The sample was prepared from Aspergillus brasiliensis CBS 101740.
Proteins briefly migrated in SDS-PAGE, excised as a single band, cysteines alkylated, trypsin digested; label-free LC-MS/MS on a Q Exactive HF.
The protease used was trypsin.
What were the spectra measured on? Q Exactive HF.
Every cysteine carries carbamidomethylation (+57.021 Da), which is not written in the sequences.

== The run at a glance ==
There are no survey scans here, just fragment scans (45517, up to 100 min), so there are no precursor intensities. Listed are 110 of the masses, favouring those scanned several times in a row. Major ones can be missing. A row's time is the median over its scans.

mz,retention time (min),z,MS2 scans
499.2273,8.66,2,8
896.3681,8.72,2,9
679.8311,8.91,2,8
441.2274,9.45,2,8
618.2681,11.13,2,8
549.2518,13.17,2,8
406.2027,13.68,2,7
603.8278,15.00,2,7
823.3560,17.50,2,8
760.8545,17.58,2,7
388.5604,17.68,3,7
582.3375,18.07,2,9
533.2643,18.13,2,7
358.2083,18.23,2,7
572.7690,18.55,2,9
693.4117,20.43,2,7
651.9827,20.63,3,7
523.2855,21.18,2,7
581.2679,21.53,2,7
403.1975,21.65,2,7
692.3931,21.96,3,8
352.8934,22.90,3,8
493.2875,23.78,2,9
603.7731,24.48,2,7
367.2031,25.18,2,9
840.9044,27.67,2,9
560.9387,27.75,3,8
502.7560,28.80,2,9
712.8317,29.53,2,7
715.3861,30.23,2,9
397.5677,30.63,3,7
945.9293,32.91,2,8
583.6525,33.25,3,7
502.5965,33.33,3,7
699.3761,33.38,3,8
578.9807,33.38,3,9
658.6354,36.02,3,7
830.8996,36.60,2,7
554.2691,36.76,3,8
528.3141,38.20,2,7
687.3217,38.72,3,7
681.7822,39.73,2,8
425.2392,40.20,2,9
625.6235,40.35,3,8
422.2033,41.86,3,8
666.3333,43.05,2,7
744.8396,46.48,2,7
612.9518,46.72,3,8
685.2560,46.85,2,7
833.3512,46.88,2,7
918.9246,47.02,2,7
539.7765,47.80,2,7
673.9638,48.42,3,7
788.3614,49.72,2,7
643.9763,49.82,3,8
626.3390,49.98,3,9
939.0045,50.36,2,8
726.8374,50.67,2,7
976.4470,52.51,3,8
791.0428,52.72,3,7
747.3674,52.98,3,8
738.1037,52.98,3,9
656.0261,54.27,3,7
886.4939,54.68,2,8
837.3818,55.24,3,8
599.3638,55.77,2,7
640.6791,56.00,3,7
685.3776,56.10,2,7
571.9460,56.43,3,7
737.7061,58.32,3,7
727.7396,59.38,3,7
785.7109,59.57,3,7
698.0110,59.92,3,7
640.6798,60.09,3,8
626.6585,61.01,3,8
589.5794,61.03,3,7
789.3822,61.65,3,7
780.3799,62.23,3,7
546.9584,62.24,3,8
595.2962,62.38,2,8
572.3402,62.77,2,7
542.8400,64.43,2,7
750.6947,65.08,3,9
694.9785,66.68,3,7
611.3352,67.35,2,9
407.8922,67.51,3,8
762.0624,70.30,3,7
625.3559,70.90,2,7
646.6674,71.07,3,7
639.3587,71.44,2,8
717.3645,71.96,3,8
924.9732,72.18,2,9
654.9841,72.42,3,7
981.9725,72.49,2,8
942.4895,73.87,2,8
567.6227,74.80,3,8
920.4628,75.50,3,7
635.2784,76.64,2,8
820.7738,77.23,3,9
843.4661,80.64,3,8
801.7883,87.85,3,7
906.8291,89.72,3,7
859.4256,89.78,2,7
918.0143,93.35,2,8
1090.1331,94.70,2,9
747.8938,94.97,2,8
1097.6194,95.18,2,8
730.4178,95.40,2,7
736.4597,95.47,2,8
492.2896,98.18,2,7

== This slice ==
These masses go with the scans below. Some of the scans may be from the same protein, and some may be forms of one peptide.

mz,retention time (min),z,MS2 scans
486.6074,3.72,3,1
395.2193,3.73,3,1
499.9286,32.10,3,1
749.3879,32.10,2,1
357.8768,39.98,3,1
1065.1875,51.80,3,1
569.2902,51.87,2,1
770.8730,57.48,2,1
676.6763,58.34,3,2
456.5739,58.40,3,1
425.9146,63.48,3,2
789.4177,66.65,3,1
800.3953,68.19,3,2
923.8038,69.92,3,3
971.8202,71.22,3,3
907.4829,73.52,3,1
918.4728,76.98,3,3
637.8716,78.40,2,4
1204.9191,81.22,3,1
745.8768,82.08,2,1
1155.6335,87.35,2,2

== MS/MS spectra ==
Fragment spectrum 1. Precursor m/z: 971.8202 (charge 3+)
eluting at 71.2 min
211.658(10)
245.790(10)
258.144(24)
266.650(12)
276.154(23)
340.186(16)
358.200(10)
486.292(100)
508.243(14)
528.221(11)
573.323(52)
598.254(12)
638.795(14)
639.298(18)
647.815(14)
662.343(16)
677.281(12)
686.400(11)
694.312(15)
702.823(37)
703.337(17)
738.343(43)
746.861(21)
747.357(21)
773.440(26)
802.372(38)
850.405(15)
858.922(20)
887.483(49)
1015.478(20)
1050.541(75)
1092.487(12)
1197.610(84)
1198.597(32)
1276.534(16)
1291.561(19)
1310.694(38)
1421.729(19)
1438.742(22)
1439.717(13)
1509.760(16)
Candidate: ALSDKFSEHFNQAQLFYNSLSPIEK (0.99)
Ion assignments:
258.14	b5++
276.15	y2+
340.19	internal PIE
486.29	y4+
508.24	b9++
528.22	internal EHFN
573.32	y5+
638.80	b11++
639.30	b11++ M+1
662.34	b6+
686.40	y6+
694.31	b12-NH3++
702.82	b12++
738.34	b13++
773.44	y7+
802.37	b14++
850.41	b15-NH3++
858.92	b15++
887.48	y8+
1015.48	b9+
1050.54	y9+
1197.61	y10+
1310.69	y11+
1421.73	y24++
1438.74	y12+

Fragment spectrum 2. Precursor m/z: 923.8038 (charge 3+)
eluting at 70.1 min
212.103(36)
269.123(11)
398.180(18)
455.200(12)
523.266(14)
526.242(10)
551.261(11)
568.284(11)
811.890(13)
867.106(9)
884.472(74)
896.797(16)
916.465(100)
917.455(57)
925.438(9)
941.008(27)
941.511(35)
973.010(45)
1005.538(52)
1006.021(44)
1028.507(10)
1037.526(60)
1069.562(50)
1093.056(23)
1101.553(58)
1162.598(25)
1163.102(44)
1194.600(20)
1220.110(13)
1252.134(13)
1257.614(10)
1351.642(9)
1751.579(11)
Candidate: LGPNWQELPINRPVCPYM[Oxidation]SLVNR (0.90)
Ion assignments:
269.12	internal GPN
398.18	internal PNW
455.20	internal GPNW
551.26	b5-NH3+
568.28	b5+
916.47	y15++
941.01	y16-CH4SO++
941.51	y16-CH4SO++ M+1
973.01	y16++
1037.53	y17++
1069.56	y18-CH4SO++
1101.55	y18++
1162.60	y19-CH4SO++
1163.10	y19-CH4SO++ M+1
1194.60	y19++
1351.64	y11+

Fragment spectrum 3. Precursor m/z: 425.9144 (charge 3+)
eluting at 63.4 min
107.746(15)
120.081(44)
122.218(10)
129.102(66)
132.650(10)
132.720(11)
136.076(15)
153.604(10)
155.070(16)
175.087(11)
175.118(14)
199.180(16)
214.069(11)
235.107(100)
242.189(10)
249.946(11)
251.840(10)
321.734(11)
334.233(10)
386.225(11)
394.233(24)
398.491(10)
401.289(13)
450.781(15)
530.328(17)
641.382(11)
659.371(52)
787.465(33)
Candidate: DFLLKEELLR (0.99)
Ion assignments:
120.08	F immonium
175.12	y1+
235.11	a2+
394.23	y6++
401.29	y3+
450.78	y7++
530.33	y4+
659.37	y5+
787.47	y6+

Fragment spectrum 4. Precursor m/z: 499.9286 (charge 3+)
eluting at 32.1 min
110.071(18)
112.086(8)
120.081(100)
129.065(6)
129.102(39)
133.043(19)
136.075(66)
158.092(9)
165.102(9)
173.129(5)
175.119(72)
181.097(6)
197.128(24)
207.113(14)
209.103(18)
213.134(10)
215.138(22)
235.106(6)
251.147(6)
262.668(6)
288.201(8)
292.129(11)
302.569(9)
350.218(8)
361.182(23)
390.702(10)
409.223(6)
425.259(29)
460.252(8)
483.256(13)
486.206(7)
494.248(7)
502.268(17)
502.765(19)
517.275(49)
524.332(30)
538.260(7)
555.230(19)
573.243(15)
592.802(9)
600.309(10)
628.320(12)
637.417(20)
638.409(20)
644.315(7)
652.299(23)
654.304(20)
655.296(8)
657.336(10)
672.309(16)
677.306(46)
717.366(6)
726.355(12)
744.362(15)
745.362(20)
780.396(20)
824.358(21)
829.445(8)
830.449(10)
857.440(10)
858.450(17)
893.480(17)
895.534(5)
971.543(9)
Candidate: ELAYQIKNEYAR (0.99)
Ion assignments:
112.09	R-NH3 immonium
136.08	Y immonium
158.09	y1-NH3+
175.12	y1+
215.14	a2+
390.70	y6++
409.22	y3+
494.25	parent-NH3+++
502.27	y8-H2O++
502.77	y8-NH3++
538.26	y4+
592.80	y9++
628.32	y10++
652.30	y5+
780.40	y6+
829.45	b7-NH3+
893.48	y7+
Probably mixed in: TRQVDGSLLVHIR, charge 3, m/z 498.62; its peaks: y2+ 288.20, y3+ 425.26, y4+ 524.33, b5+ 600.31, b7+ 744.36, b8+ 857.44

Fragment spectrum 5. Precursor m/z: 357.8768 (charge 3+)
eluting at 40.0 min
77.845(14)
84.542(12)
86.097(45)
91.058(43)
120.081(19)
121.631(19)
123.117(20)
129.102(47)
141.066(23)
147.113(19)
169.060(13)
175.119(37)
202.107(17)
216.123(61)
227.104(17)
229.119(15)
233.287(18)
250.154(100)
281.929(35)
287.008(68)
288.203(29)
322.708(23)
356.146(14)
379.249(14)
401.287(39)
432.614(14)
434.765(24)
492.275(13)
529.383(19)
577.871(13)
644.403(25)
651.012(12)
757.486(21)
Candidate: ANELDKLLR (0.99)
Ion assignments:
86.10	L/I immonium
169.06	b2-NH3+
175.12	y1+
288.20	y2+
322.71	y5++
379.25	y6++
401.29	y3+
434.77	y7-H2O++
492.28	y8-NH3++
529.38	y4+
644.40	y5+
757.49	y6+

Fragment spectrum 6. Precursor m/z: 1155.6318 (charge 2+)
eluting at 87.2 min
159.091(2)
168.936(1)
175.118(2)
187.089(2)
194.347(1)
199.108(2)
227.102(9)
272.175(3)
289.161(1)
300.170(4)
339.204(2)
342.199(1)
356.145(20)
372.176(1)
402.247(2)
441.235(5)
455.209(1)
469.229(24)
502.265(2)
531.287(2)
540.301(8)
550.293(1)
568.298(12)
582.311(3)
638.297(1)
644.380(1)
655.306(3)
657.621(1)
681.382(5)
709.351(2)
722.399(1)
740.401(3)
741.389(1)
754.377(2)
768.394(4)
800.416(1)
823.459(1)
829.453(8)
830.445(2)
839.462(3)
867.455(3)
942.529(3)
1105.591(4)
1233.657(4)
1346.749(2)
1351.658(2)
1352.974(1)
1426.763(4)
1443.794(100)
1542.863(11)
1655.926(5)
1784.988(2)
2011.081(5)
Candidate: LWPEELVPIQYIGQLELNR (0.99)
Ion assignments:
159.09	W immonium
175.12	y1+
199.11	internal PE-CO
227.10	internal PE
272.18	a2+
289.16	y2+
300.17	b2+
339.20	internal PIQ
342.20	internal ELV
356.15	internal PEE
372.18	internal EEL
402.25	y3+
469.23	internal PEEL
502.27	internal PIQY
531.29	y4+
568.30	internal PEELV
644.38	y5+
655.31	b5+
722.40	y12++
740.40	a6+
768.39	b6+
829.45	y7+
839.46	a7+
867.46	b7+
942.53	y8+
1105.59	y9+
1233.66	y10+
1346.75	y11+
1426.76	y12-NH3+
1443.79	y12+
1542.86	y13+
1655.93	y14+
1784.99	y15+
2011.08	y17+

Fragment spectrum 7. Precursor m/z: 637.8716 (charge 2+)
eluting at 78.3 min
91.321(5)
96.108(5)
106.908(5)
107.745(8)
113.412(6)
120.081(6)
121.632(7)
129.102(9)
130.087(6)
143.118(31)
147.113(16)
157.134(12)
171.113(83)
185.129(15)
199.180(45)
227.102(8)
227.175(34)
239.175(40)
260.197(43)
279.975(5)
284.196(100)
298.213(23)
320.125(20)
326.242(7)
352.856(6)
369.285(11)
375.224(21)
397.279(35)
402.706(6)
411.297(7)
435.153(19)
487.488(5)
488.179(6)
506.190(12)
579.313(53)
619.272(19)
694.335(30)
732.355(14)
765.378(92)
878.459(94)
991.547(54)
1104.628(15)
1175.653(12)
Candidate: VAILIADGFDLK (0.99)
Ion assignments:
120.08	F immonium
129.10	y1-H2O+
130.09	y1-NH3+
143.12	a2+
147.11	y1+
157.13	internal AI-CO
171.11	b2+
185.13	internal AI
199.18	internal IL-CO
227.18	internal IL
260.20	y2+
284.20	b3+
298.21	internal AIL
320.13	internal DGF
369.29	a4+
375.22	y3+
397.28	b4+
411.30	internal AILI
435.15	internal DGFD
579.31	y5+
694.34	y6+
765.38	y7+
878.46	y8+
991.55	y9+
1104.63	y10+

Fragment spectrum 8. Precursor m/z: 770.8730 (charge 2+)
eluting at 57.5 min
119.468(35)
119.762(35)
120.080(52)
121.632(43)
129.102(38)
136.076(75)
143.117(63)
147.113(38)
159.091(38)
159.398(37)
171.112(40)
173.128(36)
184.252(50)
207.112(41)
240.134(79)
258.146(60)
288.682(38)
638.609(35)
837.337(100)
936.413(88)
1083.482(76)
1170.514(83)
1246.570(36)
Candidate: GLSISFVSTEEDEK (0.99)
Ion assignments:
120.08	F immonium
129.10	y1-H2O+
143.12	a2+
147.11	y1+
171.11	b2+
240.13	b3-H2O+
258.15	b3+
837.34	y7+
936.41	y8+
1083.48	y9+
1170.51	y10+

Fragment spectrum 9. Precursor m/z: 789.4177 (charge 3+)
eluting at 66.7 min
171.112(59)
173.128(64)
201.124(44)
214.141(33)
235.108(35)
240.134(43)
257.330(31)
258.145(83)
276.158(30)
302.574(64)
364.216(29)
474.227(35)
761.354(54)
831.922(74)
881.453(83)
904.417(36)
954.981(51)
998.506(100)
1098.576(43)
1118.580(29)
Candidate: GLSISFVSTEEDEKVLKDIEK (0.90)
Ion assignments:
171.11	b2+
173.13	internal LS-CO
201.12	internal LS
235.11	internal SF
240.13	b3-H2O+
258.15	b3+
276.16	y2+
364.22	y6-H2O++
831.92	y14++
881.45	y15++
954.98	y16++
998.51	y17++
1098.58	y19++

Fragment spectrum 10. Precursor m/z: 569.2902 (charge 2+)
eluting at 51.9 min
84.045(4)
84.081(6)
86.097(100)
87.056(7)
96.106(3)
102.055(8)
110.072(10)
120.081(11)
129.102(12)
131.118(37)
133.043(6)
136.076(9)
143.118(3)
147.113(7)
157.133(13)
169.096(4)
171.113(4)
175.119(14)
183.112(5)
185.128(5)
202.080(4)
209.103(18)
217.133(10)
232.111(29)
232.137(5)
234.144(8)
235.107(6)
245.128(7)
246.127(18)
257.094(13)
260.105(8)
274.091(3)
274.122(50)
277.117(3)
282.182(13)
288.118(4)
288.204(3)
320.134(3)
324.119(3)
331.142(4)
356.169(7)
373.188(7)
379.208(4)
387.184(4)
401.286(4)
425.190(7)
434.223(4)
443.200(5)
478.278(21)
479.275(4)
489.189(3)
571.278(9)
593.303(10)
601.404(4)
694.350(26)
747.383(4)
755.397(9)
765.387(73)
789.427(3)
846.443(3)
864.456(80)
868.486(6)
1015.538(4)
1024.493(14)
Candidate: ICVATDVFGR (0.99)
Ion assignments:
86.10	L/I immonium
120.08	F immonium
133.04	C(cam) immonium
143.12	internal VA-CO
171.11	internal VA
175.12	y1+
232.11	internal CV-CO
232.14	y2+
246.13	a2+
260.11	internal CV
274.12	b2+
288.12	internal ATD
331.14	internal CVA
373.19	b3+
379.21	y3+
387.18	internal VATD
478.28	y4+
593.30	y5+
694.35	y6+
747.38	y7-H2O+
765.39	y7+
846.44	y8-H2O+
864.46	y8+
1024.49	y9+

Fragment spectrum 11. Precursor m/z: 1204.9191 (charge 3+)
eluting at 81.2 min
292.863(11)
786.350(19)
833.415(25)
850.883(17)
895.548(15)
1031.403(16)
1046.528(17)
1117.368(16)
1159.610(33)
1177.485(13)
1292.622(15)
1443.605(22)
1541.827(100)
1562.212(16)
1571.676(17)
Candidate: AITDCGFEHPSEVQQVCIPTAILNVDVLCQAK (0.60); other (0.40)
Ion assignments:
833.42	y7+
1046.53	y9+
1159.61	y10+
1443.61	b13+
1541.83	y14+
1571.68	b14+

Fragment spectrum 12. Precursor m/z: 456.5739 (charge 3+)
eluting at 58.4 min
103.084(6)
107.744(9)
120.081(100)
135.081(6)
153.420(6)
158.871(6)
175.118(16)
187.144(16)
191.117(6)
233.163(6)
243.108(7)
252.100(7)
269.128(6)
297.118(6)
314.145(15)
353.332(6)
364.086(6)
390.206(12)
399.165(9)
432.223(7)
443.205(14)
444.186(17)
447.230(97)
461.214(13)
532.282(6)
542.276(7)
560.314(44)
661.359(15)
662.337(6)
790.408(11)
Candidate: QNAFVFTIGSQR (0.99)
Ion assignments:
120.08	F immonium
175.12	y1+
243.11	b2+
297.12	b3-NH3+
314.15	b3+
390.21	y3+
432.22	internal NAFV
443.21	b4-H2O+
444.19	b4-NH3+
447.23	y4+
461.21	b4+
542.28	b5-H2O+
560.31	y5+
661.36	y6+

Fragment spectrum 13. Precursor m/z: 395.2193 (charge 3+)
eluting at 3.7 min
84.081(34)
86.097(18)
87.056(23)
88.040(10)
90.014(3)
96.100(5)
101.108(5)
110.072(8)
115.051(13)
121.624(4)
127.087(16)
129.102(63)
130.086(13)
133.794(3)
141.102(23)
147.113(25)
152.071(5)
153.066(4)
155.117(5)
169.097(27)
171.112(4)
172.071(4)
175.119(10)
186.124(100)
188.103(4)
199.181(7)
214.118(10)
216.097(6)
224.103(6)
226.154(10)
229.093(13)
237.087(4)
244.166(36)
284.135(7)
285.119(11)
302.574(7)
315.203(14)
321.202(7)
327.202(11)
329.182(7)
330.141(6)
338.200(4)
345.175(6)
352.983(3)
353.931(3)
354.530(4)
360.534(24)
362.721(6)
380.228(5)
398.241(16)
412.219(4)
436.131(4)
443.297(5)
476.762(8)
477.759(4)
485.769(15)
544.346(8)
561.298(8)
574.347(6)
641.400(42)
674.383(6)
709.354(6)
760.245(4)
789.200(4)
Candidate: NVGGNTPTKAPK (0.99)
Ion assignments:
84.08	K-NH3 immonium
87.06	a1+
101.11	K immonium
129.10	y1-H2O+
130.09	y1-NH3+
147.11	y1+
186.12	a2+
214.12	b2+
226.15	y2-H2O+
229.09	internal GGN
244.17	y2+
315.20	y3+
321.20	y6++
327.20	internal PTK
330.14	internal GGNT
362.72	y7-H2O++
398.24	internal PTKA
443.30	y4+
476.76	y10-H2O++
485.77	y10++
544.35	y5+
641.40	y6+

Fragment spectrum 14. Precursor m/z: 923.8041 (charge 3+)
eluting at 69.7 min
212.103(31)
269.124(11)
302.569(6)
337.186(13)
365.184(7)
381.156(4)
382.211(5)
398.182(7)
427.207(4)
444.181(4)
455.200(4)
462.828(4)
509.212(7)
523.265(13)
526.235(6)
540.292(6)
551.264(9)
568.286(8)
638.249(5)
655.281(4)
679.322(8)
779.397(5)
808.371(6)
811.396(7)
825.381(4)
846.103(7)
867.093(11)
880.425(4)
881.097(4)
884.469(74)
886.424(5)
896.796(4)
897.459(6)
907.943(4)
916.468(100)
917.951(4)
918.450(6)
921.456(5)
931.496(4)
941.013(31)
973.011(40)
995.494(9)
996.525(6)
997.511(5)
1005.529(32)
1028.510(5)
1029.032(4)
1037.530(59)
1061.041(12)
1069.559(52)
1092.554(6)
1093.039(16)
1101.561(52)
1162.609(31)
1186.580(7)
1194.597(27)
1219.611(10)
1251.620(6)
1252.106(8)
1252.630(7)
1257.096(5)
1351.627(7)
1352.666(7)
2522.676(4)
Same precursor as scan 2 and at about the same time. Shared peaks include scan 2's b5+, y15++, y16++, y17++, y18++ and y19++.
Candidate: LGPNWQELPINRPVCPYM[Oxidation]SLVNR (0.90)
Ion assignments:
212.10	internal PN
269.12	internal GPN
365.18	b4-NH3+
382.21	b4+
398.18	internal PNW
455.20	internal GPNW
526.24	internal PNWQ
540.29	a5+
551.26	b5-NH3+
568.29	b5+
655.28	internal PNWQE
679.32	b6-NH3+
779.40	y13-CH4SO++
808.37	b7-NH3+
811.40	y13++
825.38	b7+
880.43	y7-H2O+
884.47	y15-CH4SO++
907.94	y15-NH3++
916.47	y15++
921.46	b8-NH3+
931.50	y8-CH4SO+
941.01	y16-CH4SO++
973.01	y16++
995.49	y8+
1005.53	y17-CH4SO++
1037.53	y17++
1069.56	y18-CH4SO++
1092.55	y18-H2O++
1093.04	y18-NH3++
1101.56	y18++
1194.60	y19++
1251.62	y20++

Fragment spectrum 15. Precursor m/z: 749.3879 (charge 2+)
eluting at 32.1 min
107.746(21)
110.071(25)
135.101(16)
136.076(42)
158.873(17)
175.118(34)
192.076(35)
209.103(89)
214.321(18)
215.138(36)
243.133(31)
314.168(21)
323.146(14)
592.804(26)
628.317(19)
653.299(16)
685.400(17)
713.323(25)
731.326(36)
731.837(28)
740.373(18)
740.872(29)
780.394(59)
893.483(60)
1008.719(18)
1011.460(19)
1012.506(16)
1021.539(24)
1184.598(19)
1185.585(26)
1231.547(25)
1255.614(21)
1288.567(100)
Same neutral mass as scan 4, at another charge and at about the same time. Recurring here: that scan's y1+, y6+, y7+, y9++ and y10++.
Candidate: ELAYQIKNEYAR (0.99)
Ion assignments:
136.08	Y immonium
175.12	y1+
215.14	a2+
243.13	b2+
314.17	b3+
592.80	y9++
628.32	y10++
740.37	parent-H2O++
740.87	parent-NH3++
780.39	y6+
893.48	y7+
1021.54	y8+
1184.60	y9+

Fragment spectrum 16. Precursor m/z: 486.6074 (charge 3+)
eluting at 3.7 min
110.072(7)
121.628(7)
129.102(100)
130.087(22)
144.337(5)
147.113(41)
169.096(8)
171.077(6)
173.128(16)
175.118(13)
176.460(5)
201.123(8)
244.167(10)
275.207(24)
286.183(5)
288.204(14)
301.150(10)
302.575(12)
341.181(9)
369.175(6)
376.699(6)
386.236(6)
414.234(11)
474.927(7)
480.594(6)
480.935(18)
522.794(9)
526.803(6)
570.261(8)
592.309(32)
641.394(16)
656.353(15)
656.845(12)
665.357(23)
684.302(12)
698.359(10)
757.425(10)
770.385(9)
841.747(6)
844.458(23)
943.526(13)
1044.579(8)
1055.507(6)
Candidate: KGDLTVSGGRPDKK (0.99)
Ion assignments:
129.10	y1-H2O+
130.09	y1-NH3+
147.11	y1+
169.10	b2-NH3+
173.13	internal TV-CO
201.12	internal TV
275.21	y2+
301.15	b3+
341.18	internal PDK
386.24	a4+
414.23	b4+
480.94	parent-NH3+++
522.79	y10++
592.31	b12++
656.35	b13++
656.85	y13-NH3++
665.36	y13++
757.43	y7+
844.46	y8+
943.53	y9+
1044.58	y10+

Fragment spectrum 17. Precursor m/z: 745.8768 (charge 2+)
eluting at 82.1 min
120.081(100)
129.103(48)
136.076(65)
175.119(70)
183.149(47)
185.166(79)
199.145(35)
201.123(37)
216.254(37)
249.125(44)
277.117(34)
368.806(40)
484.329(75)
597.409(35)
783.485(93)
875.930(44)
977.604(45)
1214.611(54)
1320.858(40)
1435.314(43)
Candidate: EFMDNAWLPIVR (0.90)
Ion assignments:
120.08	F immonium
175.12	y1+
249.13	a2+
277.12	b2+
484.33	y4+
597.41	y5+
783.49	y6+

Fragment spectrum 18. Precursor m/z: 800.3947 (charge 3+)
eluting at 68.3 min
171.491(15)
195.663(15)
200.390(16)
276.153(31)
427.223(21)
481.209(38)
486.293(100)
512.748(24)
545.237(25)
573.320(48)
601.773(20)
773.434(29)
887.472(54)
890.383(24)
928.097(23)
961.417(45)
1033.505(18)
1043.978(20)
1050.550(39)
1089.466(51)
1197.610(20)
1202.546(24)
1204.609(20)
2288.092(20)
Compared with scan 1, this peptide measures about 514.28 Da lighter. The peaks in common include that scan's y2+, y4+, y5+, y7+, y8+, y9+ and y10+. Shifted by that mass, divided by the ion's charge: that scan's b13++ to 481.21 (b8++ here), b14++ to 545.24 (b9++ here), b15++ to 601.77 (b10++ here).
Candidate: FSEHFNQAQLFYNSLSPIEK (0.99)
Ion assignments:
276.15	y2+
481.21	b8++
486.29	y4+
545.24	b9++
573.32	y5+
601.77	b10++
773.43	y7+
887.47	y8+
890.38	b7+
961.42	b8+
1033.51	y9-NH3+
1050.55	y9+
1089.47	b9+
1197.61	y10+
1202.55	b10+

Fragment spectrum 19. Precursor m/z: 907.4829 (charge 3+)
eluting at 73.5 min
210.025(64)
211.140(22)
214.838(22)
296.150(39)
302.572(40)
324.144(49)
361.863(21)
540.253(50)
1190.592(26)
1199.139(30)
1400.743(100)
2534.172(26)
Candidate: HWIAESFAHLKPIAGVNEAVDFIR (0.60); other (0.40)
Ion assignments:
296.15	a2+
324.14	b2+
540.25	b9++
1199.14	y22++
1400.74	y13+

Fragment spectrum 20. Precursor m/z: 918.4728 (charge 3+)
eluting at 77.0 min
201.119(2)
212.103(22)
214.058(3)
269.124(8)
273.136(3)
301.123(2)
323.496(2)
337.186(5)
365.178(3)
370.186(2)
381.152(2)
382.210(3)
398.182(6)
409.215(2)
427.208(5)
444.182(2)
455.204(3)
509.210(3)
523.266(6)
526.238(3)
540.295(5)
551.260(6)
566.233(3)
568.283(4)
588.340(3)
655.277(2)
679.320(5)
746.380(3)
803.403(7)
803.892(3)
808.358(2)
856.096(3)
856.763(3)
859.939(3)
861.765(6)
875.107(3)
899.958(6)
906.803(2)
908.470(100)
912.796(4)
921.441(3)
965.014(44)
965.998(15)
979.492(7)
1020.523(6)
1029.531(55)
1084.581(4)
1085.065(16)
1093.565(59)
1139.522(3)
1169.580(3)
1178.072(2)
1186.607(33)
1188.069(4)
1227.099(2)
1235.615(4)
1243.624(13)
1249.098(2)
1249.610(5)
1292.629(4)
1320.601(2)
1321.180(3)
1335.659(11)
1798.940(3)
Against scan 2, this peptide measures about 15.99 Da lighter. The peaks in common include that scan's b5+. Shifted by that mass, divided by the ion's charge: that scan's y11+ to 1335.66, y15++ to 908.47, y16++ to 965.01, y17++ to 1029.53, y18++ to 1093.57.
Candidate: LGPNWQELPINRPVCPYMSLVNR (0.99)
Ion assignments:
212.10	internal PN
269.12	internal GPN
365.18	b4-NH3+
382.21	b4+
398.18	internal PNW
455.20	internal GPNW
526.24	internal PNWQ
540.30	a5+
551.26	b5-NH3+
568.28	b5+
588.34	y5+
679.32	b6-NH3+
746.38	y12++
803.40	y13++
808.36	b7-NH3+
859.94	y14++
861.77	y21+++
899.96	y15-NH3++
908.47	y15++
912.80	parent-NH3+++
921.44	b8-NH3+
965.01	y16++
979.49	y8+
1020.52	y17-H2O++
1029.53	y17++
1085.07	y18-NH3++
1093.57	y18++
1139.52	y9+
1178.07	y19-NH3++
1186.61	y19++
1243.62	y20++
1335.66	y11+
1798.94	y15-NH3+

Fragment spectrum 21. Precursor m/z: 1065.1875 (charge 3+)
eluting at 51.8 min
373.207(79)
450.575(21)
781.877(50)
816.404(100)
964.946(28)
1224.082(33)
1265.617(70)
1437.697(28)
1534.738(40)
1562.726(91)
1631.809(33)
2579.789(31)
Candidate: GKVNYWPNRFDANPPTAPAQGGFATYPEK (0.60); other (0.40)
Ion assignments:
373.21	y3+
781.88	b13++
816.40	y16++
1265.62	y12+
1437.70	y14+
1534.74	y15+
1562.73	b13+
1631.81	y16+

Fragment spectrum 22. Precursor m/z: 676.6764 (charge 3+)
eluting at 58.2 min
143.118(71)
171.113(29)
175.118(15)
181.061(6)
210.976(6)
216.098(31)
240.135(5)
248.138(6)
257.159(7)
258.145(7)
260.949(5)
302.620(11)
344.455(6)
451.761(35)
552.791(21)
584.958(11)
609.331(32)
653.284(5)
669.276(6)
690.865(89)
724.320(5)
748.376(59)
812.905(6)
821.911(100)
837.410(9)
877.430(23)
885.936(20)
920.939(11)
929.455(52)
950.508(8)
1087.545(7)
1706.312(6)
Candidate: GLSQFDYLSDSAQIATRR (0.99)
Ion assignments:
143.12	a2+
171.11	b2+
175.12	y1+
216.10	internal SQ
240.14	b3-H2O+
258.15	b3+
451.76	y8++
552.79	y10++
609.33	y11++
690.87	y12++
748.38	y13++
812.91	y14-H2O++
821.91	y14++
877.43	y15-NH3++
885.94	y15++
920.94	y16-NH3++
929.46	y16++
1087.55	y10-NH3+

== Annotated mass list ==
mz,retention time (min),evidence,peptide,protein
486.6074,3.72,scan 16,KGDLTVSGGRPDKK,ATP-dependent RNA helicase SUB2 (A0A1L9UE91)
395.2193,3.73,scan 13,NVGGNTPTKAPK,Catalase (A0A1L9UYS1)
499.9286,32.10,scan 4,ELAYQIKNEYAR,ATP-dependent RNA helicase SUB2 (A0A1L9UE91)
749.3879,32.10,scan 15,ELAYQIKNEYAR,ATP-dependent RNA helicase SUB2 (A0A1L9UE91)
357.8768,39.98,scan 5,ANELDKLLR,ATP-dependent RNA helicase SUB2 (A0A1L9UE91)
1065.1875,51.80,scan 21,GKVNYWPNRFDANPPTAPAQGGFATYPEK (uncertain),"Catalase (A0A1L9UYS1), if the peptide is right"
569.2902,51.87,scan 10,ICVATDVFGR,ATP-dependent RNA helicase SUB2 (A0A1L9UE91)
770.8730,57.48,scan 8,GLSISFVSTEEDEK,ATP-dependent RNA helicase SUB2 (A0A1L9UE91)
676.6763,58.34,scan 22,GLSQFDYLSDSAQIATRR,Catalase (A0A1L9UYS1)
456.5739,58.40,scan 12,QNAFVFTIGSQR,Catalase (A0A1L9UYS1)
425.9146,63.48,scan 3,DFLLKEELLR,ATP-dependent RNA helicase SUB2 (A0A1L9UE91)
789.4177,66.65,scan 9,GLSISFVSTEEDEKVLKDIEK,ATP-dependent RNA helicase SUB2 (A0A1L9UE91)
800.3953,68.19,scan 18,FSEHFNQAQLFYNSLSPIEK,Catalase (A0A1L9UYS1)
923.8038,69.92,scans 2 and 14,LGPNWQELPINRPVCPYM[Oxidation]SLVNR,Catalase (A0A1L9UYS1)
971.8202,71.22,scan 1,ALSDKFSEHFNQAQLFYNSLSPIEK,Catalase (A0A1L9UYS1)
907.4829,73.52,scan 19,HWIAESFAHLKPIAGVNEAVDFIR (uncertain),"Catalase (A0A1L9UYS1), if the peptide is right"
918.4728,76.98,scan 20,LGPNWQELPINRPVCPYMSLVNR,Catalase (A0A1L9UYS1)
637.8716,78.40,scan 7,VAILIADGFDLK,Catalase (A0A1L9UYS1)
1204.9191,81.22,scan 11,AITDCGFEHPSEVQQVCIPTAILNVDVLCQAK (uncertain),"ATP-dependent RNA helicase SUB2 (A0A1L9UE91), if the peptide is right"
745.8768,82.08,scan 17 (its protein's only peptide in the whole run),EFMDNAWLPIVR,SnoaL-like domain-containing protein (A0A1L9U6G6) (rests on one peptide)
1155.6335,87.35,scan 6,LWPEELVPIQYIGQLELNR,Catalase (A0A1L9UYS1)

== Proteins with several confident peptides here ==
- Scans 1, 2, 6, 7, 12, 13, 14, 18, 20 and 22: 8 peptides of Catalase (ASPBRDRAFT_35995, A0A1L9UYS1). These scans cover residues 310-328, 374-396, 443-467, 508-519, 528-557 and 569-580 of its 723 residues. Scans 19 and 21 may belong here too.
- Scans 3, 4, 5, 8, 9, 10, 15 and 16: 7 peptides of ATP-dependent RNA helicase SUB2 (ASPBRDRAFT_129965, A0A1L9UE91). These scans cover residues 35-48, 61-70, 136-147, 314-322, 354-363 and 399-419 of its 440 residues. Scan 11 may belong here too.